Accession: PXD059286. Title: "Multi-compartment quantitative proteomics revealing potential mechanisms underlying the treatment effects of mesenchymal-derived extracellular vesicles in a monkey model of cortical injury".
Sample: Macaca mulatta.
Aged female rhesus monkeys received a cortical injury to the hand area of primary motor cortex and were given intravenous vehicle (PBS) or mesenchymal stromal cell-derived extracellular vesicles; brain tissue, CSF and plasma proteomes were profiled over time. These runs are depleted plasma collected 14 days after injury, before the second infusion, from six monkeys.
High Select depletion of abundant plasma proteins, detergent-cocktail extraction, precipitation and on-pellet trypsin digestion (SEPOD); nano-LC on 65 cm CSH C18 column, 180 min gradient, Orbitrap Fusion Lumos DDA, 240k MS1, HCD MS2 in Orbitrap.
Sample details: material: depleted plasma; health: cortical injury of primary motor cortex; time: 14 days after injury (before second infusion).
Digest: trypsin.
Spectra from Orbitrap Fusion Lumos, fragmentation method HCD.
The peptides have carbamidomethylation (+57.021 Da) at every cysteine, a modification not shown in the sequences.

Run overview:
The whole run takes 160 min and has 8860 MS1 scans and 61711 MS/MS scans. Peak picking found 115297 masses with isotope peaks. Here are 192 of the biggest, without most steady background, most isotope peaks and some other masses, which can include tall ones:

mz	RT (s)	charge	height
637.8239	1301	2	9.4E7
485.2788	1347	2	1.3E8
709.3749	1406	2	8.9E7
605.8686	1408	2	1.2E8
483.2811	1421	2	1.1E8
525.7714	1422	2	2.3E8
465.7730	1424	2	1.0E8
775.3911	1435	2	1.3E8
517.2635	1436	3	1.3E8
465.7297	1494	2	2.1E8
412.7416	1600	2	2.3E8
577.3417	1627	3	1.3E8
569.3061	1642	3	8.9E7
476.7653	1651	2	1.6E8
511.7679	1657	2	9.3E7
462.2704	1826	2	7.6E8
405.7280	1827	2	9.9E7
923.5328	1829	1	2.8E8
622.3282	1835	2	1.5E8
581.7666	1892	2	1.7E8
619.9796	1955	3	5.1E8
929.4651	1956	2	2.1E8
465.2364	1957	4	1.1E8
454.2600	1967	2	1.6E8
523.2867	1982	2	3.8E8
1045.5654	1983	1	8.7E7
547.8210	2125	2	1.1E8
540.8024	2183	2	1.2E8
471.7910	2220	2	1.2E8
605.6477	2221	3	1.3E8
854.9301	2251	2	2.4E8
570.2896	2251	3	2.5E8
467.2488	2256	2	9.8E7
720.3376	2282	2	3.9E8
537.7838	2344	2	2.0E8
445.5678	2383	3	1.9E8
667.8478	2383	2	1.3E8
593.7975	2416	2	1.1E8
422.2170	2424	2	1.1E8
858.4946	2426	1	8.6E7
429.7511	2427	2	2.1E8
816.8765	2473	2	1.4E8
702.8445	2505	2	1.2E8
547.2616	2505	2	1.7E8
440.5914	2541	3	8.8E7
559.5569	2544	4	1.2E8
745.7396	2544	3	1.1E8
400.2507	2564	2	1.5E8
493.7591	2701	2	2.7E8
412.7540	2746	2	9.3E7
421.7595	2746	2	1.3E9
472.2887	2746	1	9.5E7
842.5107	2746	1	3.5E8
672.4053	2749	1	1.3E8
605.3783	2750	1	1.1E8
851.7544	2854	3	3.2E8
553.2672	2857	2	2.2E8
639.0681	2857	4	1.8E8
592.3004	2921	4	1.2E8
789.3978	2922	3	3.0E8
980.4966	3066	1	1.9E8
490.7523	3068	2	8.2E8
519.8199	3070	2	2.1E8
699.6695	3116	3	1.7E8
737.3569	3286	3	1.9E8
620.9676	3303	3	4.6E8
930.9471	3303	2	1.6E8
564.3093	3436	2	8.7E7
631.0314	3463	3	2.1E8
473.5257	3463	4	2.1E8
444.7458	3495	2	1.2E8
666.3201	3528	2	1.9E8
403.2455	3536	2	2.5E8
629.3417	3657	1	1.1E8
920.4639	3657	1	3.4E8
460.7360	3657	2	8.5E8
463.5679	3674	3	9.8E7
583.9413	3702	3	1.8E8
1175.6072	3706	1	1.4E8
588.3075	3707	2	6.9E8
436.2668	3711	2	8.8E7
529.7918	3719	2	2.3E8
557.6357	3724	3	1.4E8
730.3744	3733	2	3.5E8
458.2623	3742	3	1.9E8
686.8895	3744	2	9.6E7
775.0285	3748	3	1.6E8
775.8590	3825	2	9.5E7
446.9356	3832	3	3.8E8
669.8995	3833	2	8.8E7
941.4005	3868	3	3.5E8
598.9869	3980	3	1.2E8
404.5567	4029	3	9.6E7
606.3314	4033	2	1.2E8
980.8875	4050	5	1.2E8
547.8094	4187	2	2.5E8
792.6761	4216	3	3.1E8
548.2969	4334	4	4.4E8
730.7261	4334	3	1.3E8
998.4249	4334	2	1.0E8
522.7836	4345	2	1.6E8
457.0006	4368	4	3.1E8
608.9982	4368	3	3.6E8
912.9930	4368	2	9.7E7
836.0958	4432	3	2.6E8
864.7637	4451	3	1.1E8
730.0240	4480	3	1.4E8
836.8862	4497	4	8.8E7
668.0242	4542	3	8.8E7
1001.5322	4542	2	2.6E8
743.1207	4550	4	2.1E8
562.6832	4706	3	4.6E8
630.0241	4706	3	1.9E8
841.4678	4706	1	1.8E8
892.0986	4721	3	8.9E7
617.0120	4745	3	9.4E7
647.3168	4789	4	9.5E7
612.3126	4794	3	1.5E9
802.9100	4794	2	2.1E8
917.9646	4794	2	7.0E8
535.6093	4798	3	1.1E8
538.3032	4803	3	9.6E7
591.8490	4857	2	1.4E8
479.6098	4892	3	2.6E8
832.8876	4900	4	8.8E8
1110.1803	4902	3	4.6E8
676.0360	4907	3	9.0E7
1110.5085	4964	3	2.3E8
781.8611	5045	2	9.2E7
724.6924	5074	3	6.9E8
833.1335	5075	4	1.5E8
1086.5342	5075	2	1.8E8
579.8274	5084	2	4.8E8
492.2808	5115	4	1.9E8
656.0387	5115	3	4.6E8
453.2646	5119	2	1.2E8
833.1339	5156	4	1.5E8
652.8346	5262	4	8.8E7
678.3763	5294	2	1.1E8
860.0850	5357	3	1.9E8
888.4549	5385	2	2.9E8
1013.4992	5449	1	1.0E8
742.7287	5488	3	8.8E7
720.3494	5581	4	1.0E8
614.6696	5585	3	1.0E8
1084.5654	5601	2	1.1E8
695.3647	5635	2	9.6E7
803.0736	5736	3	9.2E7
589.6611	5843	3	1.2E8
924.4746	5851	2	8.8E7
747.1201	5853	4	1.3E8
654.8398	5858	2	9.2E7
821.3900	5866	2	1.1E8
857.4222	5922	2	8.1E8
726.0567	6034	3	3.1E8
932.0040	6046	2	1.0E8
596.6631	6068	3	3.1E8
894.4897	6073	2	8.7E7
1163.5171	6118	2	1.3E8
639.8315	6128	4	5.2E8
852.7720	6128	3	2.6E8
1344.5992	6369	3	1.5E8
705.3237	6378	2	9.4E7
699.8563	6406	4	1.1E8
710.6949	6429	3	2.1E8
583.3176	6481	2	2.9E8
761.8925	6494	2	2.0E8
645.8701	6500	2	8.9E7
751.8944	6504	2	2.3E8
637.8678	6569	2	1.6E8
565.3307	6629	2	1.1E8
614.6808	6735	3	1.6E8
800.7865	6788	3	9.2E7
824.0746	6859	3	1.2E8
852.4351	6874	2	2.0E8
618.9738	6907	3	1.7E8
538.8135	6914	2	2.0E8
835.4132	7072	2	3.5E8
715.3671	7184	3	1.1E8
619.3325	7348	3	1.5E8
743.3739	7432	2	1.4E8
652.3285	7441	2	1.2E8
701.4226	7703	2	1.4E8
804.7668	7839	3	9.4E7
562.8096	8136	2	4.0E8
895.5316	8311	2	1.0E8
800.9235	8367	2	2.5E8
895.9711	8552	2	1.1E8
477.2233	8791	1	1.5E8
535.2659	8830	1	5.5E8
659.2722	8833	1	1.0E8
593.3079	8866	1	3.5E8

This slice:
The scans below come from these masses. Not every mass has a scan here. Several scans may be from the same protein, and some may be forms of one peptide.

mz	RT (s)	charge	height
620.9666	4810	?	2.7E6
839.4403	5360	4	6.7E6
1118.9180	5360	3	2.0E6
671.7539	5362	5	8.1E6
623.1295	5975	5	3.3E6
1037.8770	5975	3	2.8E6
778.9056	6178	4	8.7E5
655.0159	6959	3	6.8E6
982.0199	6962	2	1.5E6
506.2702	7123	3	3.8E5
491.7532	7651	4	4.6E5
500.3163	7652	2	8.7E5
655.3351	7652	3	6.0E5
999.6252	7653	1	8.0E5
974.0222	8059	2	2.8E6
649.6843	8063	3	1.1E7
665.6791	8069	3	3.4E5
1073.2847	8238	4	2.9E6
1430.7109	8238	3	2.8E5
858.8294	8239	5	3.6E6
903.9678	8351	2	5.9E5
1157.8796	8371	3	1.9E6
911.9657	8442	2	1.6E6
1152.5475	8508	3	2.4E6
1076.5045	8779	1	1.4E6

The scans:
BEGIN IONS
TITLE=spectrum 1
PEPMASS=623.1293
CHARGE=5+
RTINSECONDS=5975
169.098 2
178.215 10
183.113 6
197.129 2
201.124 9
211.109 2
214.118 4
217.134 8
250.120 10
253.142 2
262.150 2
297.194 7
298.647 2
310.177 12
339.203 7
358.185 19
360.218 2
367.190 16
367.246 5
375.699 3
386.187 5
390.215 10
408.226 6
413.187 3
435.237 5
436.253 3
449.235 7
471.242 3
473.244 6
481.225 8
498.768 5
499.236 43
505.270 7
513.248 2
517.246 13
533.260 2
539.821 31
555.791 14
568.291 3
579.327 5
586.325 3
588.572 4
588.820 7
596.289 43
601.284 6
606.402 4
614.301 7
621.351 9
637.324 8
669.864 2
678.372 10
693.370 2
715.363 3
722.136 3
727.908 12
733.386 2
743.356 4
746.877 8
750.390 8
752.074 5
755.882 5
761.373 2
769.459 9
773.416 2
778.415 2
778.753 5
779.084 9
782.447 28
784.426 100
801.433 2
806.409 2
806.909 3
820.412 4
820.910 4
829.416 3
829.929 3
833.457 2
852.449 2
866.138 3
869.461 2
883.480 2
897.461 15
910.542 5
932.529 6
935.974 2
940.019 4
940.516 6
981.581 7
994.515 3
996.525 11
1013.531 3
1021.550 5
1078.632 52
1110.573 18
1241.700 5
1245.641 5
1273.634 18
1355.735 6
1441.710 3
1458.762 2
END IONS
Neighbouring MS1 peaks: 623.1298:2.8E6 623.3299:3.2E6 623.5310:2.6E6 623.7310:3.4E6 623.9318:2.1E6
Peptide call: EVKCPFPLRPDNGFVNYPAKPVLYYK
How sure: confident
Assigned peaks:
169.098,int(PA)
197.129,int(PV)
201.124,a2
211.109,b2-H2O
214.118,int(VN)
250.120,b4-H2O(2+)
297.194,int(PAK)
298.647,b5-H2O(2+)
310.177,y2
339.203,b3-H2O
360.218,y9(3+)
367.246,int(PLR)
386.187,int(KCP)
473.244,y3
499.236,b4-H2O
517.246,b4
539.821,y9(2+)
555.791,b9-NH3(2+)
579.327,int(PLRPD)
586.325,y4
596.289,b5-H2O
606.402,int(PAKPVL)
614.301,b5
621.351,y10(2+)
669.864,y11-NH3(2+)
678.372,y11(2+)
693.370,int(PLRPDN)
727.908,y12(2+)
743.356,b6-H2O
746.877,b13-H2O(2+)
752.074,y19(3+)
755.882,b13(2+)
761.373,b6
782.447,y6
784.426,y20(3+)
801.433,y13(2+)
820.412,b14-H2O(2+)
820.910,b14-NH3(2+)
829.416,b14(2+)
833.457,y21(3+)
910.542,y7
935.974,b16(2+)
981.581,y8
1078.632,y9
1110.573,b9-NH3
1241.700,y10
1355.735,y11

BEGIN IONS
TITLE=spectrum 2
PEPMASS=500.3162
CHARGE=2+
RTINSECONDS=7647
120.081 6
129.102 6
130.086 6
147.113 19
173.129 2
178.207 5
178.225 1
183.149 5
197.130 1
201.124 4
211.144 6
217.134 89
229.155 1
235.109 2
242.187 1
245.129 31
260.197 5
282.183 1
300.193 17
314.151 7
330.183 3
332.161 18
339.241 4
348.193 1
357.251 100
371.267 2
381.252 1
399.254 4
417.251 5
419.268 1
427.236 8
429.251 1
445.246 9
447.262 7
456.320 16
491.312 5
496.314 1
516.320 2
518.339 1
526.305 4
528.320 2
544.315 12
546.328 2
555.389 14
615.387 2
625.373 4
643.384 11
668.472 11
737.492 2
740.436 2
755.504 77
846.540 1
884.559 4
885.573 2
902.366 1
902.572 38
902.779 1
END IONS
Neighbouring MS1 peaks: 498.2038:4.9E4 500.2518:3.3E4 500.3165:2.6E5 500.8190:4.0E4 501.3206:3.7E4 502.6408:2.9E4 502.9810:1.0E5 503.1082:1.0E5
Peptide call: PFSIVVPLK
How sure: confident
Assigned peaks:
120.081,Imm-F
129.102,y1-H2O
130.086,y1-NH3
147.113,y1
173.129,int(SI-CO)
183.149,int(PL-CO)
197.130,int(VP)
201.124,int(SI)
211.144,int(PL)
217.134,a2
235.109,int(FS)
242.187,y2-H2O
245.129,b2
260.197,y2
282.183,int(SIV-H2O)
300.193,int(SIV)
314.151,b3-H2O
330.183,int(FSI-H2O)
332.161,b3
339.241,y3-H2O
348.193,int(FSI)
357.251,y3
417.251,a4
427.236,b4-H2O
445.246,b4
447.262,int(FSIV)
456.320,y4
491.312,p-H2O(2+)
516.320,a5
526.305,b5-H2O
544.315,b5
555.389,y5
615.387,a6
625.373,b6-H2O
643.384,b6
668.472,y6
737.492,y7-H2O
740.436,b7
755.504,y7
884.559,y8-H2O
902.572,y8

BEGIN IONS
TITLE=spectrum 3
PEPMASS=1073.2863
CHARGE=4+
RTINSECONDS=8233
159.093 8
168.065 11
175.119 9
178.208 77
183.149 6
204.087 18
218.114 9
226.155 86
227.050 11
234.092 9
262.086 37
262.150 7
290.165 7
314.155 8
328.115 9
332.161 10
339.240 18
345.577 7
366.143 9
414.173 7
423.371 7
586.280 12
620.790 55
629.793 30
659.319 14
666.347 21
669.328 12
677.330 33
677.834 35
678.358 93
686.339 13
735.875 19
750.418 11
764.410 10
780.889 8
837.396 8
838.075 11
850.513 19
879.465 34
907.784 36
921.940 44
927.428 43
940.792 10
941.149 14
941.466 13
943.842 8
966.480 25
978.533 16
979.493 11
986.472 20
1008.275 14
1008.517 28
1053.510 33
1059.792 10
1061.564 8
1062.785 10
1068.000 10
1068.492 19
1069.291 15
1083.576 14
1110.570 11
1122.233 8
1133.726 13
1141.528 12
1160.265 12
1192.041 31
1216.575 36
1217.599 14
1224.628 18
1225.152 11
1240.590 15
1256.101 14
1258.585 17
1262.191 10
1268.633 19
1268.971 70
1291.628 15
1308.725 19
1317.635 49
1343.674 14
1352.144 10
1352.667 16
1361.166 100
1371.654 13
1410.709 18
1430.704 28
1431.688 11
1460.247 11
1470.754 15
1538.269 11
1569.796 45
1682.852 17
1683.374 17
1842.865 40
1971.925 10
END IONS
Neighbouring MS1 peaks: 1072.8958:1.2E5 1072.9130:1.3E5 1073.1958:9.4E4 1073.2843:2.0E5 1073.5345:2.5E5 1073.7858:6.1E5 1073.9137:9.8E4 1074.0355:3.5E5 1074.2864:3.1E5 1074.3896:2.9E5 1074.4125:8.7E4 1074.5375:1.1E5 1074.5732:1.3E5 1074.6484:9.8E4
Peptide call: TCPKPDDLPFSIVVPLKTFYEPGEEITYSCKPGYVSR
How sure: confident
Assigned peaks:
175.119,y1
226.155,int(PK)
234.092,a2
262.086,b2
262.150,y2
328.115,int(PDD)
332.161,int(PFS)
339.240,int(PLK)
586.280,b10(2+)
620.790,b11-H2O(2+)
629.793,b11(2+)
659.319,y11(2+)
666.347,int(PKPDDL)
677.330,b12-H2O(2+)
677.834,b12-NH3(2+)
678.358,y6
686.339,b12(2+)
735.875,b13(2+)
750.418,int(PLKTFY)
907.784,y23(3+)
921.940,y16(2+)
927.428,b8
940.792,y24(3+)
966.480,y8
986.472,y17(2+)
1053.510,y9
1068.000,y18(2+)
1068.492,y18(2+)+i
1141.528,y19(2+)
1192.041,y20(2+)
1216.575,y10
1224.628,b21(2+)
1240.590,b11-H2O
1256.101,y21(2+)
1258.585,b11
1268.633,y33(3+)
1268.971,y33(3+)+i
1317.635,y11
1343.674,b35(3+)
1352.144,y23-H2O(2+)
1352.667,y23-NH3(2+)
1361.166,y23(2+)
1371.654,b12
1410.709,y24(2+)
1430.704,y12
1460.247,y25(2+)
1470.754,b13
1569.796,b14
1842.865,y16
1971.925,y17

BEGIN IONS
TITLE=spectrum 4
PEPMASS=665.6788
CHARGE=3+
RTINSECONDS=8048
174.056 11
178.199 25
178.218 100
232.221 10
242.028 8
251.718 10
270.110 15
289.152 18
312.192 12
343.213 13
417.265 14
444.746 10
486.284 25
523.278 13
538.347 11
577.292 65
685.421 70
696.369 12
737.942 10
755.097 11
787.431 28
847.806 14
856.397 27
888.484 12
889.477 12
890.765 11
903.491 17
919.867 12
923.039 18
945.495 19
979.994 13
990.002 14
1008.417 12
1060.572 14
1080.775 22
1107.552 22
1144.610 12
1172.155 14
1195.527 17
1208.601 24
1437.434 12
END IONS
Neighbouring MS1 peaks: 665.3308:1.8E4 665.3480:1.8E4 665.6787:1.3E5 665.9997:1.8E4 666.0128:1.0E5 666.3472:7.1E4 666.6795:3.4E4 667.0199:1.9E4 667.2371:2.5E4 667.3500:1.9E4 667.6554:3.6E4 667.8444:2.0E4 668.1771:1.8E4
Peptide call: RFICPLTGM[Oxidation]W[Dioxidation]PINTLK
How sure: possible
Assigned peaks:
289.152,b4(2+)
312.192,int(PLT)
343.213,y6(2+)
417.265,b3
444.746,b7(2+)
577.292,b4
685.421,y6
787.431,b6
888.484,b7
903.491,y7
945.495,b8
1107.552,y9
1208.601,y10

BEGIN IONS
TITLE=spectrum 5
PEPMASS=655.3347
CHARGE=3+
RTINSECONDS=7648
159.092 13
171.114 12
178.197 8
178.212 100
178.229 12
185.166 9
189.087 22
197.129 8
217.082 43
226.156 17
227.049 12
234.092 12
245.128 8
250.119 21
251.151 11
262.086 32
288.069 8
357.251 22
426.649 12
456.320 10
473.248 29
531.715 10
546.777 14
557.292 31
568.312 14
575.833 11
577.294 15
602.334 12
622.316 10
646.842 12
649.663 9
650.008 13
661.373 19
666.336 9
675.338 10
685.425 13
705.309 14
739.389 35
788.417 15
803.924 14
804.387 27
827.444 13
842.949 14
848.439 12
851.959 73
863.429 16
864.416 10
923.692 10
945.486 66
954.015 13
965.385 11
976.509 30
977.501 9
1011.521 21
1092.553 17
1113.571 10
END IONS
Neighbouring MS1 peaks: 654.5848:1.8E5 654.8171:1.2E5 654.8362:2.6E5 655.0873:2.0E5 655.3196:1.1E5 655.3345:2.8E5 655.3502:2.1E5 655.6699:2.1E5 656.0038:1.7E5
Peptide call: TCPKPDDLPFSIVVPLK and a calcium ion in place of two protons (+37.947 Da), position not fixed by the fragments
How sure: probable
Assigned peaks:
234.092,a2
262.086,b2
357.251,y3
426.649,b7(2+)
456.320,y4
531.715,b9(2+)
568.312,y15(3+)
649.663,p-NH3(3+)
705.309,b12(2+)
739.389,y13(2+)
804.387,b14(2+)
842.949,y15-H2O(2+)
851.959,y15(2+)
965.385,b8

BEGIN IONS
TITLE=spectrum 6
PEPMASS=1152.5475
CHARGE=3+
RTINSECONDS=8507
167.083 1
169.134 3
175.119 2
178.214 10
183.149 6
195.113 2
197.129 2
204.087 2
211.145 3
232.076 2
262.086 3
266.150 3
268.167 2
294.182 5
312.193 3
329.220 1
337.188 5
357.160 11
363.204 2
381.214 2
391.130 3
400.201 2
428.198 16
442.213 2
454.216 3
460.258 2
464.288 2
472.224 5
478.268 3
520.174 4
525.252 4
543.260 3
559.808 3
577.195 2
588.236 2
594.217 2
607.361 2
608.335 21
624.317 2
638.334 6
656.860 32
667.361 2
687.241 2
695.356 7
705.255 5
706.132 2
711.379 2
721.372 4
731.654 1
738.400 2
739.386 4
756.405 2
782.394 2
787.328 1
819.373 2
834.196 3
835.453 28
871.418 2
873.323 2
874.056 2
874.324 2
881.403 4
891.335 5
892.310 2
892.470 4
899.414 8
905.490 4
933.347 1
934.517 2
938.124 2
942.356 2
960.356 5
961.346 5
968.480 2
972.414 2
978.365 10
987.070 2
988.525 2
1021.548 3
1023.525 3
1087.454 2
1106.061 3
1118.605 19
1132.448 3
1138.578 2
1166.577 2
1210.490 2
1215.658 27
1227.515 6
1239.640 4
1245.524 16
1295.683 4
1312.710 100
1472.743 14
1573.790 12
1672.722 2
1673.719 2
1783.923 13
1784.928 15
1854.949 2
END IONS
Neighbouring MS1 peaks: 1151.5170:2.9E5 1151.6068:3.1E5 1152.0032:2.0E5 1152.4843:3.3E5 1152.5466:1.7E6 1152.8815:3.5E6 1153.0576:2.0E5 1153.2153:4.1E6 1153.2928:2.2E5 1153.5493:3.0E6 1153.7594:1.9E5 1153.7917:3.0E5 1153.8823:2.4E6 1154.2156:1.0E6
Peptide call: CTEEGQWSPGIPVCAPITCPPPSVPMFATLR
How sure: confident
Assigned peaks:
169.134,int(PV-CO)
175.119,y1
183.149,int(IP-CO)
195.113,int(PP)
197.129,int(PV)
211.145,int(IP)
232.076,int(CA)
262.086,b2
268.167,int(PGI)
294.182,int(PIT-H2O)
312.193,int(PIT)
357.160,int(PVC)
381.214,int(PPSV)
391.130,b3
428.198,int(PVCA)
442.213,int(CAPI)
464.288,int(PGIPV)
472.224,int(PITC)
478.268,int(PPPSV)
520.174,b4
525.252,int(PVCAP)
559.808,y10(2+)
577.195,b5
607.361,y5
608.335,y11(2+)
624.317,int(PGIPVC)
638.334,int(PVCAPI)
656.860,y12(2+)
687.241,b6-H2O
705.255,b6
721.372,y6-NH3
738.400,y6
835.453,y7
873.323,b7-H2O
891.335,b7
892.470,y16(2+)
934.517,y8
960.356,b8-H2O
961.346,b8-NH3
978.365,b8
1021.548,y9
1106.061,y20(2+)
1118.605,y10
1132.448,b10
1215.658,y11
1227.515,b11-H2O
1239.640,y23(2+)
1245.524,b11
1295.683,y12-NH3
1312.710,y12
1472.743,y13
1573.790,y14
1672.722,b15
1673.719,b15+i
1783.923,y16
1784.928,y16+i
1854.949,y17

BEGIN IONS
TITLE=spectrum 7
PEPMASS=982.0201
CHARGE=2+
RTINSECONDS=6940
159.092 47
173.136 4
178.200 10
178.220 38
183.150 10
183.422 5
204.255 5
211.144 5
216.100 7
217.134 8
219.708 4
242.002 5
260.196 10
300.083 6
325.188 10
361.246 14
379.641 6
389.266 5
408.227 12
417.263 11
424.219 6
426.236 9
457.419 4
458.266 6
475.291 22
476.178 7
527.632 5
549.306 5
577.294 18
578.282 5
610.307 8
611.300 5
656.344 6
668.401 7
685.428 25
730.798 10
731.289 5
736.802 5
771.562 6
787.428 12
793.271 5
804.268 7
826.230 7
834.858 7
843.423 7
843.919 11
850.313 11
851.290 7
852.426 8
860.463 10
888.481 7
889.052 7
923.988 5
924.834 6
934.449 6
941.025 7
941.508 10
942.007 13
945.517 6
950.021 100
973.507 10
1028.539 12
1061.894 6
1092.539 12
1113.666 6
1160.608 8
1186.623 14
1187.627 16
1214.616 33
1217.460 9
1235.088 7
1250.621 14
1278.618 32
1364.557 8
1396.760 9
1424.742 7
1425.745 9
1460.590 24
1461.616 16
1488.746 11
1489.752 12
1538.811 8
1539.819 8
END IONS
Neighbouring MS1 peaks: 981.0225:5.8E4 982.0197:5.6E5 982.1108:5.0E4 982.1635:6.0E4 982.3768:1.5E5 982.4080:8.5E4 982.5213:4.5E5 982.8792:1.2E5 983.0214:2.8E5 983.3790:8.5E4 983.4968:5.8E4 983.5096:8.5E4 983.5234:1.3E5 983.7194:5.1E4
Peptide call: RFICPLTGM[Oxidation]WPINTLK
How sure: confident
Assigned peaks:
159.092,Imm-W
260.196,y2
325.188,int(PIN)
361.246,y3
389.266,a3
417.263,b3
426.236,int(PINT)
458.266,y4-NH3
475.291,y4
577.294,b4
668.401,y6-NH3
685.428,y6
787.428,b6
843.423,b14-H2O(2+)
843.919,b14-NH3(2+)
852.426,b14(2+)
888.481,b7
950.021,p-CH4SO(2+)
973.507,p-NH3(2+)
1028.539,b9-CH4SO
1092.539,b9
1214.616,b10-CH4SO
1250.621,a10
1278.618,b10
1488.746,b12
1489.752,b12+i

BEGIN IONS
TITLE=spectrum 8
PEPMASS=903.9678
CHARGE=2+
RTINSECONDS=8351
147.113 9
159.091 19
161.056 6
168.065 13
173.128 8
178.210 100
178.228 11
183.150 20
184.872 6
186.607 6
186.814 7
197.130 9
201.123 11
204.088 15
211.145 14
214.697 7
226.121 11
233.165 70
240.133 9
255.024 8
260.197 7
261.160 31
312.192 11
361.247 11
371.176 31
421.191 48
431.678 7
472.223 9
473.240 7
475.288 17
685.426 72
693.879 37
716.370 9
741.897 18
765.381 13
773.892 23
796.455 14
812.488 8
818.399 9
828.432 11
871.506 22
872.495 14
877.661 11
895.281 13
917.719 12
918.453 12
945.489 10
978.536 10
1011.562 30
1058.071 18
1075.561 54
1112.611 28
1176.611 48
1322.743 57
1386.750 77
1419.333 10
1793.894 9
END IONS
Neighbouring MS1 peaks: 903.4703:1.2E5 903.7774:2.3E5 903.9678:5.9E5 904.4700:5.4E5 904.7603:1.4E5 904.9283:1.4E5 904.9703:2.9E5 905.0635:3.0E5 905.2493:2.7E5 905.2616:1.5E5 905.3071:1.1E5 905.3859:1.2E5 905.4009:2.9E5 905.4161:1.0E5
Against scan 7, this peptide measures about 156.10 Da lighter. Shared peaks include that scan's y2, y3, y4 and y6. Moved by the same mass: that scan's b3 to 261.160 (b2 here), b4 to 421.191 (b3 here).
Peptide call: FICPLTGM[Oxidation]WPINTLK
How sure: confident
Assigned peaks:
147.113,y1
159.091,Imm-W
183.150,int(PL-CO)
211.145,int(PL)
233.165,a2
260.197,y2
261.160,b2
312.192,int(PLT)
361.247,y3
371.176,int(ICP)
421.191,b3
472.223,int(CPLT)
475.288,y4
685.426,y6
693.879,y12(2+)
741.897,y13-CH4SO(2+)
765.381,y13-NH3(2+)
773.892,y13(2+)
871.506,y7
1011.562,y9-CH4SO
1075.561,y9
1112.611,y10-CH4SO
1176.611,y10
1322.743,y12-CH4SO
1386.750,y12

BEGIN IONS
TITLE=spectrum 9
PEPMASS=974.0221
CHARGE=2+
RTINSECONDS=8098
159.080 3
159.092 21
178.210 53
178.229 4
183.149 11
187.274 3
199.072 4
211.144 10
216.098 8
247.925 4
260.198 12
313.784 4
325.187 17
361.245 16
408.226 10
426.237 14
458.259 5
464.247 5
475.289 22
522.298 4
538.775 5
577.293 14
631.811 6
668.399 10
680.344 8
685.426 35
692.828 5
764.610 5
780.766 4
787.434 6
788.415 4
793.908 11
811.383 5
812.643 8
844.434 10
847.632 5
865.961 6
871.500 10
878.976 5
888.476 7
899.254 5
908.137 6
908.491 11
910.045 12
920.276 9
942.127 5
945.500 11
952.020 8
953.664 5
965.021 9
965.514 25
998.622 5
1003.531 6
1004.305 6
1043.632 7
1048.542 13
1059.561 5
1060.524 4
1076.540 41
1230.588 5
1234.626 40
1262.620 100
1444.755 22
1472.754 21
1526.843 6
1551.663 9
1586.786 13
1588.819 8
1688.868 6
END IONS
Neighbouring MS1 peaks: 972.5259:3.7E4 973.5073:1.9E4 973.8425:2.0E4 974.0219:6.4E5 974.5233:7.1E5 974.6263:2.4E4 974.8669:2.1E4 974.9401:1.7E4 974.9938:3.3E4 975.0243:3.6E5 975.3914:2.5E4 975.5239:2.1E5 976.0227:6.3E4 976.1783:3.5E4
Against scan 7, the neutral mass is about 16.00 Da lighter. Shared peaks include scan 7's b4, b6, b7, y2, y3, y4 and y6. Moved by the same mass, divided by the ion's charge: that scan's b9 to 1076.540, b10 to 1262.620, b12 to 1472.754, b14(2+) to 844.434.
Peptide call: RFICPLTGMWPINTLK
How sure: confident
Assigned peaks:
159.092,Imm-W
183.149,int(PL-CO)
211.144,int(PL)
216.098,int(NT)
260.198,y2
325.187,int(PIN)
361.245,y3
426.237,int(PINT)
458.259,y4-NH3
464.247,b8-H2O(2+)
475.289,y4
538.775,b9(2+)
577.293,b4
631.811,b10(2+)
668.399,y6-NH3
680.344,b11(2+)
685.426,y6
787.434,b6
793.908,b13(2+)
844.434,b14(2+)
871.500,y7
888.476,b7
945.500,b8
965.021,p-H2O(2+)
965.514,p-NH3(2+)
1048.542,a9
1059.561,y9
1076.540,b9
1234.626,a10
1262.620,b10
1444.755,a12
1472.754,b12
1586.786,b13

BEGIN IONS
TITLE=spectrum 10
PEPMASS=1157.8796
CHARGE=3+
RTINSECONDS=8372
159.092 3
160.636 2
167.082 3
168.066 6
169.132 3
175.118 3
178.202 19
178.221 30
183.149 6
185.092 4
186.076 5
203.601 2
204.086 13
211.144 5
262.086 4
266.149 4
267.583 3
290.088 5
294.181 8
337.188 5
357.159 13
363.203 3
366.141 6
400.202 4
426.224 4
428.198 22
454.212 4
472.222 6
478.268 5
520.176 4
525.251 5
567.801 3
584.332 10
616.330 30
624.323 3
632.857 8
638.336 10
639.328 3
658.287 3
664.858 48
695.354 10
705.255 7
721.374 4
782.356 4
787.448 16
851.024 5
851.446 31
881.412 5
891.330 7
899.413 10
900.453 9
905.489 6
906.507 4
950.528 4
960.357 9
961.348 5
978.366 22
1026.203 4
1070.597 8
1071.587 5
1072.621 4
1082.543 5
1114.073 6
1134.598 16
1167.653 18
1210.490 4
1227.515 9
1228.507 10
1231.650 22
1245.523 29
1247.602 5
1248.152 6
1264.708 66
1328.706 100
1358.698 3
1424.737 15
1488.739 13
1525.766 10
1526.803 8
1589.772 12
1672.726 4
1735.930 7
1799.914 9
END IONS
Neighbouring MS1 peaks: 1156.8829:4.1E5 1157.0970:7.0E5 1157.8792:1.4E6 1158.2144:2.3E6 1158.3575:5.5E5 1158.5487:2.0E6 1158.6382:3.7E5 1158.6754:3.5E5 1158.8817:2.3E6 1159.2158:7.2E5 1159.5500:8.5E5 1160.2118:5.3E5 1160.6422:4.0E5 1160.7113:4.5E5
Compared with scan 6, the neutral mass is about 16.00 Da heavier. The peaks in common include that scan's b2, b4, b6, b7, b8, b11, b15 and y1. Shifted by that mass, divided by the ion's charge: that scan's y7 to 851.446, y8 to 950.528, y10 to 1134.598, y10(2+) to 567.801, y11 to 1231.650.
Peptide call: CTEEGQWSPGIPVCAPITCPPPSVPM[Oxidation]FATLR
How sure: confident
Assigned peaks:
159.092,Imm-W
167.082,int(SP-H2O)
175.118,y1
183.149,int(IP-CO)
185.092,int(SP)
211.144,int(IP)
262.086,b2
357.159,int(PVC)
426.224,y7(2+)
428.198,int(PVCA)
472.222,int(PITC)
478.268,int(PPPSV)
520.176,b4
525.251,int(PVCAP)
567.801,y10(2+)
584.332,y11-CH4SO(2+)
616.330,y11(2+)
624.323,int(PGIPVC)
632.857,y12-CH4SO(2+)
638.336,int(PVCAPI)
664.858,y12(2+)
705.255,b6
787.448,y7-CH4SO
851.446,y7
891.330,b7
900.453,y16(2+)
950.528,y8
960.357,b8-H2O
961.348,b8-NH3
978.366,b8
1070.597,y10-CH4SO
1114.073,y20(2+)
1134.598,y10
1167.653,y11-CH4SO
1227.515,b11-H2O
1228.507,b11-NH3
1231.650,y11
1245.523,b11
1264.708,y12-CH4SO
1328.706,y12
1424.737,y13-CH4SO
1488.739,y13
1589.772,y14
1672.726,b15
1735.930,y16-CH4SO
1799.914,y16

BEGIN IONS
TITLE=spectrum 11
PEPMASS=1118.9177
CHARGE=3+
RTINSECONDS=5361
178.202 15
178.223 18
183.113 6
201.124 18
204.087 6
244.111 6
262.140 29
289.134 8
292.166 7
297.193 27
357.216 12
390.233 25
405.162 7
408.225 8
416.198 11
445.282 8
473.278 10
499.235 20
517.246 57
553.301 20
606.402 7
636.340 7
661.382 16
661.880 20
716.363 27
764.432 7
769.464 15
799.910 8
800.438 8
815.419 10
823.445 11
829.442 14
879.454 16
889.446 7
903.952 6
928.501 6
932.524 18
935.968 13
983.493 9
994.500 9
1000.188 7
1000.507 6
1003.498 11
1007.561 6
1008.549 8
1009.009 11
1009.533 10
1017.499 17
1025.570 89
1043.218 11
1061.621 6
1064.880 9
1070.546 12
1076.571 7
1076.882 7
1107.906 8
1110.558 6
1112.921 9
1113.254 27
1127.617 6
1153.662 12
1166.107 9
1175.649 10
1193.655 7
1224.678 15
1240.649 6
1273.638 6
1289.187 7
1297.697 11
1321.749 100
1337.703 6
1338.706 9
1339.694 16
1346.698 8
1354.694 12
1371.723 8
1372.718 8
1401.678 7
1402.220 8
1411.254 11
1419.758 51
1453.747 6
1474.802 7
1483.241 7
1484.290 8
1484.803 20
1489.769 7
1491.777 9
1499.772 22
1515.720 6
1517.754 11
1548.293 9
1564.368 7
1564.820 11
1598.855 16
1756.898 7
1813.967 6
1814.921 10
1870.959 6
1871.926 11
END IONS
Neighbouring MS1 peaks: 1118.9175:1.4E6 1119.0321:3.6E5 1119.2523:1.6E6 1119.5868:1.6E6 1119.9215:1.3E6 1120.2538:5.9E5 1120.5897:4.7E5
Compared with scan 1, the neutral mass is about 243.12 Da heavier. Recurring here: scan 1's b4 and b16(2+). Moved by the same mass: that scan's y2 to 553.301 (y4 here), y3 to 716.363 (y5 here), y4 to 829.442 (y6 here), y6 to 1025.570 (y8 here), y7 to 1153.662 (y9 here).
Peptide call: EVKCPFPLRPDNGFVNYPAKPVLYYKDK
How sure: confident
Assigned peaks:
201.124,a2
262.140,y2
289.134,int(KC)
292.166,int(YK)
297.193,int(PAK)
357.216,b3
390.233,y3
405.162,int(CPF)
473.278,int(PVLY)
499.235,b4-H2O
517.246,b4
553.301,y4
606.402,int(PAKPVL)
636.340,int(PVLYY)
661.382,y11(2+)
661.880,y11(2+)+i
716.363,y5
764.432,int(PVLYYK)
829.442,y6
928.501,y7
935.968,b16(2+)
1000.188,y25(3+)
1007.561,y8-H2O
1008.549,y17(2+)
1017.499,b17(2+)
1025.570,y8
1110.558,b9-NH3
1112.921,p-H2O(3+)
1113.254,p-NH3(3+)
1127.617,b9
1153.662,y9
1224.678,b10
1240.649,y21-NH3(2+)
1289.187,y22-NH3(2+)
1297.697,y22(2+)
1321.749,y11
1339.694,b11
1411.254,y24-NH3(2+)
1419.758,y24(2+)
1453.747,b12
1483.241,b25(2+)
1484.803,y12
1499.772,y25(2+)
1598.855,y13
1756.898,b15
1870.959,b16

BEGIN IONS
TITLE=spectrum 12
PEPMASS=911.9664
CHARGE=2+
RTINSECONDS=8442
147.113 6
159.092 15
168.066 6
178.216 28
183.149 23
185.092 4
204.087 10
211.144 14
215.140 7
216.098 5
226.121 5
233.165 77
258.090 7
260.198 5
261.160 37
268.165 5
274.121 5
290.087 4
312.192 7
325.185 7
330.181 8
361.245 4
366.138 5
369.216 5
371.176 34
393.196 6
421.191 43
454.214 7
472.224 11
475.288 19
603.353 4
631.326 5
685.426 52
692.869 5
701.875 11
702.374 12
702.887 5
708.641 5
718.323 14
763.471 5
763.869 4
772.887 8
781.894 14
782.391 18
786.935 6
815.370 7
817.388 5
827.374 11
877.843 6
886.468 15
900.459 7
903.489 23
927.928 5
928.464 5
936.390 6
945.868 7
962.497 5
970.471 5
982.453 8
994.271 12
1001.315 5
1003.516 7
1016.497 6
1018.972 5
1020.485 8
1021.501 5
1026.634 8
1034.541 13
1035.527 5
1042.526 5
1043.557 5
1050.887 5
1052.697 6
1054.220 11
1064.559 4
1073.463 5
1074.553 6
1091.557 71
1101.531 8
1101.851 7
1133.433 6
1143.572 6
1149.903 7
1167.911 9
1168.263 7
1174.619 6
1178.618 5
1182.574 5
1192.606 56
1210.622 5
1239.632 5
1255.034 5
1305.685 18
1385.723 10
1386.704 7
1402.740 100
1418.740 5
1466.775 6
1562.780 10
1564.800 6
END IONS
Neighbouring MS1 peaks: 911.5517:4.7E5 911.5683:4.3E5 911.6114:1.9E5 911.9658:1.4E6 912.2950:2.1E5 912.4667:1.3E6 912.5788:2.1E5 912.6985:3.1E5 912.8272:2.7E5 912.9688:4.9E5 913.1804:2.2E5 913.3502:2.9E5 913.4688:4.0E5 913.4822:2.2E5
Compared with scan 8, this peptide measures about 16.00 Da heavier. Shared peaks include scan 8's b2, b3, y1, y2, y3, y4 and y6. Moved by the same mass, divided by the ion's charge: that scan's y9 to 1091.557, y10 to 1192.606, y12 to 1402.740, y12(2+) to 701.875, y13(2+) to 781.894.
Peptide call: FICPLTGMW[Dioxidation]PINTLK
How sure: probable
Assigned peaks:
147.113,y1
159.092,Imm-W
183.149,int(PL-CO)
211.144,int(PL)
215.140,int(LT)
216.098,int(NT)
233.165,a2
258.090,int(CP)
260.198,y2
261.160,b2
274.121,int(IC)
312.192,int(PLT)
325.185,int(PIN)
361.245,y3
369.216,int(PLTG)
371.176,int(ICP)
393.196,a3
421.191,b3
472.224,int(CPLT)
475.288,y4
631.326,b5
685.426,y6
692.869,y12-H2O(2+)
701.875,y12(2+)
702.374,y12(2+)+i
718.323,int(PLTGMW[Dioxidation])
772.887,y13-H2O(2+)
781.894,y13(2+)
782.391,y13(2+)+i
886.468,y7-NH3
903.489,y7
1034.541,y8
1091.557,y9
1192.606,y10
1305.685,y11
1385.723,y12-NH3
1402.740,y12
1562.780,y13

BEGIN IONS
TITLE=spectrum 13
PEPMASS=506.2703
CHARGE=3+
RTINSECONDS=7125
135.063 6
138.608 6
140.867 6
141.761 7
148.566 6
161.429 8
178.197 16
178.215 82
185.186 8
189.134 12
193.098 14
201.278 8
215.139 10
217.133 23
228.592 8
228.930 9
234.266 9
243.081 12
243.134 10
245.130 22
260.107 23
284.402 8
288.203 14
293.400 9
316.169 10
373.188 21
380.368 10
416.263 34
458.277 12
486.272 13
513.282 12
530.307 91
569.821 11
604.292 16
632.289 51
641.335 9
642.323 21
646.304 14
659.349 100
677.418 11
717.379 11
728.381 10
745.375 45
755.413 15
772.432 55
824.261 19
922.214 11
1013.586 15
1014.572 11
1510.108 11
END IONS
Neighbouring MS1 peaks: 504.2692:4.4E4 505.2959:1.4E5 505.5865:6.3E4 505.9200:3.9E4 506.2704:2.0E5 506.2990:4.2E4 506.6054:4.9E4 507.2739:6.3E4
Peptide call: VCPFAGILENGAVR[Methyl]
How sure: probable
Assigned peaks:
189.134,y1
215.139,int(LE-CO)
217.133,int(PF-CO)
243.134,int(LE)
245.130,int(PF)
260.107,b2
288.203,y2
316.169,int(PFA)
373.188,int(PFAG)
416.263,y4
486.272,int(PFAGI)
513.282,y5-NH3
530.307,y5
604.292,a6
632.289,b6
641.335,y6-H2O
642.323,y6-NH3
659.349,y6
717.379,a7
745.375,b7
755.413,y7-NH3
772.432,y7
1013.586,y10

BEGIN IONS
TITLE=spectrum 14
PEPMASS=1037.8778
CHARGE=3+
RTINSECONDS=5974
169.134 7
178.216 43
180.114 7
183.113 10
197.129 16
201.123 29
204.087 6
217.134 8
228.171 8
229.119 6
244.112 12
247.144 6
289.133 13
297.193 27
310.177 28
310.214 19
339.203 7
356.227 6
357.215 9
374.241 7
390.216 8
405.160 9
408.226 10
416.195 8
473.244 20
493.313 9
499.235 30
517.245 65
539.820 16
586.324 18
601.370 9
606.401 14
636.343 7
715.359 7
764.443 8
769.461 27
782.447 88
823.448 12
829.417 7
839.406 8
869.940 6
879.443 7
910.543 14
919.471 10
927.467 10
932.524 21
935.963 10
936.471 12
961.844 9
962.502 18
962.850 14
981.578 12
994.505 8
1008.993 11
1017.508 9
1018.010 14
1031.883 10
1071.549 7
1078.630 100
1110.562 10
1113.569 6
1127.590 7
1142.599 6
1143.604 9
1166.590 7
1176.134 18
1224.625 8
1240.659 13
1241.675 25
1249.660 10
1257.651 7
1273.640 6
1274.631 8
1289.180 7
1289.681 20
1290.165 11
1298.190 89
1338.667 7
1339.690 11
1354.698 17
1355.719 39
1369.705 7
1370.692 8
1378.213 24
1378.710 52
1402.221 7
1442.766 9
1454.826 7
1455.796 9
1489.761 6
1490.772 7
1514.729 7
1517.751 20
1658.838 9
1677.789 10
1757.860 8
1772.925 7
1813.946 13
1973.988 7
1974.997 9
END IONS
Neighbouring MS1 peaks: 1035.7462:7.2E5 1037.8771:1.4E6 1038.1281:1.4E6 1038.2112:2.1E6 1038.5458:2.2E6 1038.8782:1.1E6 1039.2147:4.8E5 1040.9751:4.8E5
The same neutral mass as scan 1, in a different charge state and at about the same time. Recurring here: scan 1's y4, y6, y7, y8, y9, y9(2+), y10 and y11.
Peptide call: EVKCPFPLRPDNGFVNYPAKPVLYYK
How sure: confident
Assigned peaks:
169.134,int(PV-CO)
197.129,int(PV)
201.123,a2
228.171,int(VK)
229.119,b2
247.144,int(FV)
289.133,int(KC)
297.193,int(PAK)
310.177,y2
310.214,int(PVL)
339.203,b3-H2O
357.215,b3
405.160,int(CPF)
473.244,y3
493.313,int(PAKPV)
499.235,b4-H2O
517.245,b4
539.820,y9(2+)
586.324,y4
606.401,int(PAKPVL)
636.343,int(PVLYY)
782.447,y6
829.417,b14(2+)
869.940,b15-H2O(2+)
910.543,y7
927.467,b16-NH3(2+)
935.963,b16(2+)
936.471,b16(2+)+i
961.844,y24(3+)
981.578,y8
1008.993,b17-NH3(2+)
1017.508,b17(2+)
1018.010,b17(2+)+i
1031.883,p-H2O(3+)
1078.630,y9
1110.562,b9-NH3
1127.590,b9
1176.134,y20(2+)
1240.659,y21-H2O(2+)
1241.675,y10
1249.660,y21(2+)
1289.180,y22-H2O(2+)
1289.681,y22-NH3(2+)
1298.190,y22(2+)
1339.690,b11
1355.719,y11
1369.705,y23-NH3(2+)
1378.213,y23(2+)
1378.710,y23(2+)+i
1454.826,y12
1772.925,y15

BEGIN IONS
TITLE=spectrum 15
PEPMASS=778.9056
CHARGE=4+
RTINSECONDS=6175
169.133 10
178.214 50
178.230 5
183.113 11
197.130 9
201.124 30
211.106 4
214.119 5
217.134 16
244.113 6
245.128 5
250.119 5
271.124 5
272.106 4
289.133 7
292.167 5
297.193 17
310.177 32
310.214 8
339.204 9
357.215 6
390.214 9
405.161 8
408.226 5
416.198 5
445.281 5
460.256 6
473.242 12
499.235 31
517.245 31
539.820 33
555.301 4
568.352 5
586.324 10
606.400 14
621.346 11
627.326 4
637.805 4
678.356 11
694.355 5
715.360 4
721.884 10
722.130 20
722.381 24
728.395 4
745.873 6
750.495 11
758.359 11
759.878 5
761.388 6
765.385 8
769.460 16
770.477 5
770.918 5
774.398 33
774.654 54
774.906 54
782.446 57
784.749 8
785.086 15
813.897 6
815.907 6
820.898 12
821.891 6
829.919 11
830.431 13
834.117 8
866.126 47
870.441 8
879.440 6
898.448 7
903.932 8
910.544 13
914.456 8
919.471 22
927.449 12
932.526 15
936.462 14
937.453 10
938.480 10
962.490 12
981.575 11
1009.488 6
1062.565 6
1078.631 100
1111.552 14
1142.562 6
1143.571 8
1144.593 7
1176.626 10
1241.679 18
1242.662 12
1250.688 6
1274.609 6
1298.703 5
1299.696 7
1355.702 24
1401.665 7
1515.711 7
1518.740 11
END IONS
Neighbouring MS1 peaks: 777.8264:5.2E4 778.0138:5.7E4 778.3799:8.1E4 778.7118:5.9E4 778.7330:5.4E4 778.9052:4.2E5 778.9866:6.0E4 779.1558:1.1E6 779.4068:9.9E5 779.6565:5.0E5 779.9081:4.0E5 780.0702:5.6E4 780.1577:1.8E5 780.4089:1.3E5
Against scan 14, the neutral mass is about 0.98 Da heavier. Shared peaks include scan 14's y2, y3, y4, y6, y7, y8, y9 and y9(2+). Shifted by that mass, divided by the ion's charge: scan 14's b16(2+) to 936.462, y20(2+) to 1176.626.
Peptide call: EVKCPFPLRPDN[Deamidated]GFVNYPAKPVLYYK
How sure: likely
Runners-up: EVKCPFPLRPDNGFVN[Deamidated]YPAKPVLYYK (unlikely)
These differ only in where the modification sits.
Assigned peaks (best match):
169.133,int(PV-CO)
197.130,int(PV)
201.124,a2
211.106,b2-H2O
214.119,int(VN)
217.134,int(PF-CO)
245.128,int(PF)
250.119,b4-H2O(2+)
289.133,int(KC)
292.167,y2-H2O
297.193,int(PAK)
310.177,y2
310.214,int(PVL)
339.204,b3-H2O
357.215,b3
405.161,int(CPF)
460.256,int(YPAK)
473.242,y3
499.235,b4-H2O
517.245,b4
539.820,y9(2+)
555.301,b9-H2O(2+)
586.324,y4
606.400,int(PAKPVL)
621.346,y10(2+)
694.355,int(PLRPDN[Deamidated])
721.884,y24(4+)
722.130,y24(4+)+i
722.381,y24(4+)+2i
774.398,p-H2O(4+)
774.654,p-NH3(4+)
774.906,p-NH3(4+)+i
782.446,y6
784.749,y20(3+)
785.086,y20(3+)+i
820.898,b14-H2O(2+)
866.126,y22(3+)
870.441,b15-H2O(2+)
879.440,b15(2+)
910.544,y7
919.471,y23(3+)
927.449,b16-H2O(2+)
936.462,b16(2+)
981.575,y8
1009.488,b17-NH3(2+)
1078.631,y9
1176.626,y20(2+)

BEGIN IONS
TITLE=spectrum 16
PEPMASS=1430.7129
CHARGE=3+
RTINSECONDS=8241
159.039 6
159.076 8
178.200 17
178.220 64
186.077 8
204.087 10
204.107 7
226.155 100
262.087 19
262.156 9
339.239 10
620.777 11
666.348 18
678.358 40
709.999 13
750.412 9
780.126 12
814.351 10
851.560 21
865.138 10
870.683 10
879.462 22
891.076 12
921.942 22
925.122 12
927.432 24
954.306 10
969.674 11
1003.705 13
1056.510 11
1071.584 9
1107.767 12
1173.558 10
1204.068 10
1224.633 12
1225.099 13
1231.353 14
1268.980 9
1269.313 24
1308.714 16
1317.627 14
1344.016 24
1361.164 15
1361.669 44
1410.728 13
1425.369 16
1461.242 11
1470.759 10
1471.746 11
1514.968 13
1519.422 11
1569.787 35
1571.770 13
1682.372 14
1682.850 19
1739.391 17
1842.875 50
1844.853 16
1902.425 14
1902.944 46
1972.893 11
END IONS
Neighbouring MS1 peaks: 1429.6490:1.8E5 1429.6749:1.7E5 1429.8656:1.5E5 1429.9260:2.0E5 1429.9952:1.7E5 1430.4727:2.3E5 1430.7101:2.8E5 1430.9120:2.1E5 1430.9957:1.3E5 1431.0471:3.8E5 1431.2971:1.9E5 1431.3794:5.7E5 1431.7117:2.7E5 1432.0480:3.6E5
Same neutral mass as scan 3, in a different charge state and at about the same time. The peaks in common include that scan's b14, b21(2+), y2, y6, y11, y16, y16(2+) and y23(2+).
Peptide call: TCPKPDDLPFSIVVPLKTFYEPGEEITYSCKPGYVSR
How sure: probable
Assigned peaks:
262.087,b2
262.156,y2
339.239,int(PLK)
620.777,b11-H2O(2+)
666.348,int(PKPDDL)
678.358,y6
814.351,b7
921.942,y16(2+)
927.432,b8
1224.633,b21(2+)
1317.627,y11
1361.164,y23(2+)
1361.669,y23(2+)+i
1470.759,b13
1569.787,b14
1682.372,y29(2+)
1842.875,y16
1902.425,y33(2+)

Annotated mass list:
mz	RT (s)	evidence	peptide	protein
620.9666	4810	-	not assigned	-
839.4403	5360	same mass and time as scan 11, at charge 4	EVKCPFPLRPDNGFVNYPAKPVLYYKDK	Beta-2-glycoprotein 1 (G7NJA8)
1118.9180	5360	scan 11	EVKCPFPLRPDNGFVNYPAKPVLYYKDK	Beta-2-glycoprotein 1 (G7NJA8)
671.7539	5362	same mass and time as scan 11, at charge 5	EVKCPFPLRPDNGFVNYPAKPVLYYKDK	Beta-2-glycoprotein 1 (G7NJA8)
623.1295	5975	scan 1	EVKCPFPLRPDNGFVNYPAKPVLYYK	Beta-2-glycoprotein 1 (G7NJA8)
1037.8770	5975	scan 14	EVKCPFPLRPDNGFVNYPAKPVLYYK	Beta-2-glycoprotein 1 (G7NJA8)
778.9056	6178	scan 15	EVKCPFPLRPDN[Deamidated]GFVNYPAKPVLYYK (site uncertain)	Beta-2-glycoprotein 1 (G7NJA8)
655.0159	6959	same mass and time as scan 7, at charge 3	RFICPLTGM[Oxidation]WPINTLK	Beta-2-glycoprotein 1 (G7NJA8)
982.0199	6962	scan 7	RFICPLTGM[Oxidation]WPINTLK	Beta-2-glycoprotein 1 (G7NJA8)
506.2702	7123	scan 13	VCPFAGILENGAVR[Methyl]	Beta-2-glycoprotein 1 (G7NJA8)
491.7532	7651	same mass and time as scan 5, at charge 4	TCPKPDDLPFSIVVPLK, carrying a calcium ion in place of two protons (+37.947 Da) at an undetermined site	Beta-2-glycoprotein 1 (G7NJA8)
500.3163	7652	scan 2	PFSIVVPLK	Beta-2-glycoprotein 1 (G7NJA8)
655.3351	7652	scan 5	TCPKPDDLPFSIVVPLK and a calcium ion in place of two protons (+37.947 Da), position not fixed by the fragments	Beta-2-glycoprotein 1 (G7NJA8)
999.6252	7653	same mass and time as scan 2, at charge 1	PFSIVVPLK	Beta-2-glycoprotein 1 (G7NJA8)
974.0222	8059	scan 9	RFICPLTGMWPINTLK	Beta-2-glycoprotein 1 (G7NJA8)
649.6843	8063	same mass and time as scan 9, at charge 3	RFICPLTGMWPINTLK	Beta-2-glycoprotein 1 (G7NJA8)
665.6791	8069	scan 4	RFICPLTGM[Oxidation]W[Dioxidation]PINTLK (only a guess)	Beta-2-glycoprotein 1 (G7NJA8), if the peptide is right
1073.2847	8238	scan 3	TCPKPDDLPFSIVVPLKTFYEPGEEITYSCKPGYVSR	Beta-2-glycoprotein 1 (G7NJA8)
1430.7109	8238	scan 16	TCPKPDDLPFSIVVPLKTFYEPGEEITYSCKPGYVSR	Beta-2-glycoprotein 1 (G7NJA8)
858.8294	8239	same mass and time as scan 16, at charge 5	TCPKPDDLPFSIVVPLKTFYEPGEEITYSCKPGYVSR	Beta-2-glycoprotein 1 (G7NJA8)
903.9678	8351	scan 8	FICPLTGM[Oxidation]WPINTLK	Beta-2-glycoprotein 1 (G7NJA8)
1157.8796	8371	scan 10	CTEEGQWSPGIPVCAPITCPPPSVPM[Oxidation]FATLR	Beta-2-glycoprotein 1 (G7NJA8)
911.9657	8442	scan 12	FICPLTGMW[Dioxidation]PINTLK	Beta-2-glycoprotein 1 (G7NJA8)
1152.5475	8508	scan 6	CTEEGQWSPGIPVCAPITCPPPSVPMFATLR	Beta-2-glycoprotein 1 (G7NJA8)
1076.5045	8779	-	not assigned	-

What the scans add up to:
- Scans 1, 2, 3, 5, 6, 7, 8, 9, 10, 11, 12, 13, 14, 15 and 16: 9 peptides of Beta-2-glycoprotein 1 (EGK_08894, G7NJA8). These scans cover residues 22-58, 63-78, 83-96, 124-154 and 202-229 of its 345 residues. Scan 4 may belong here too.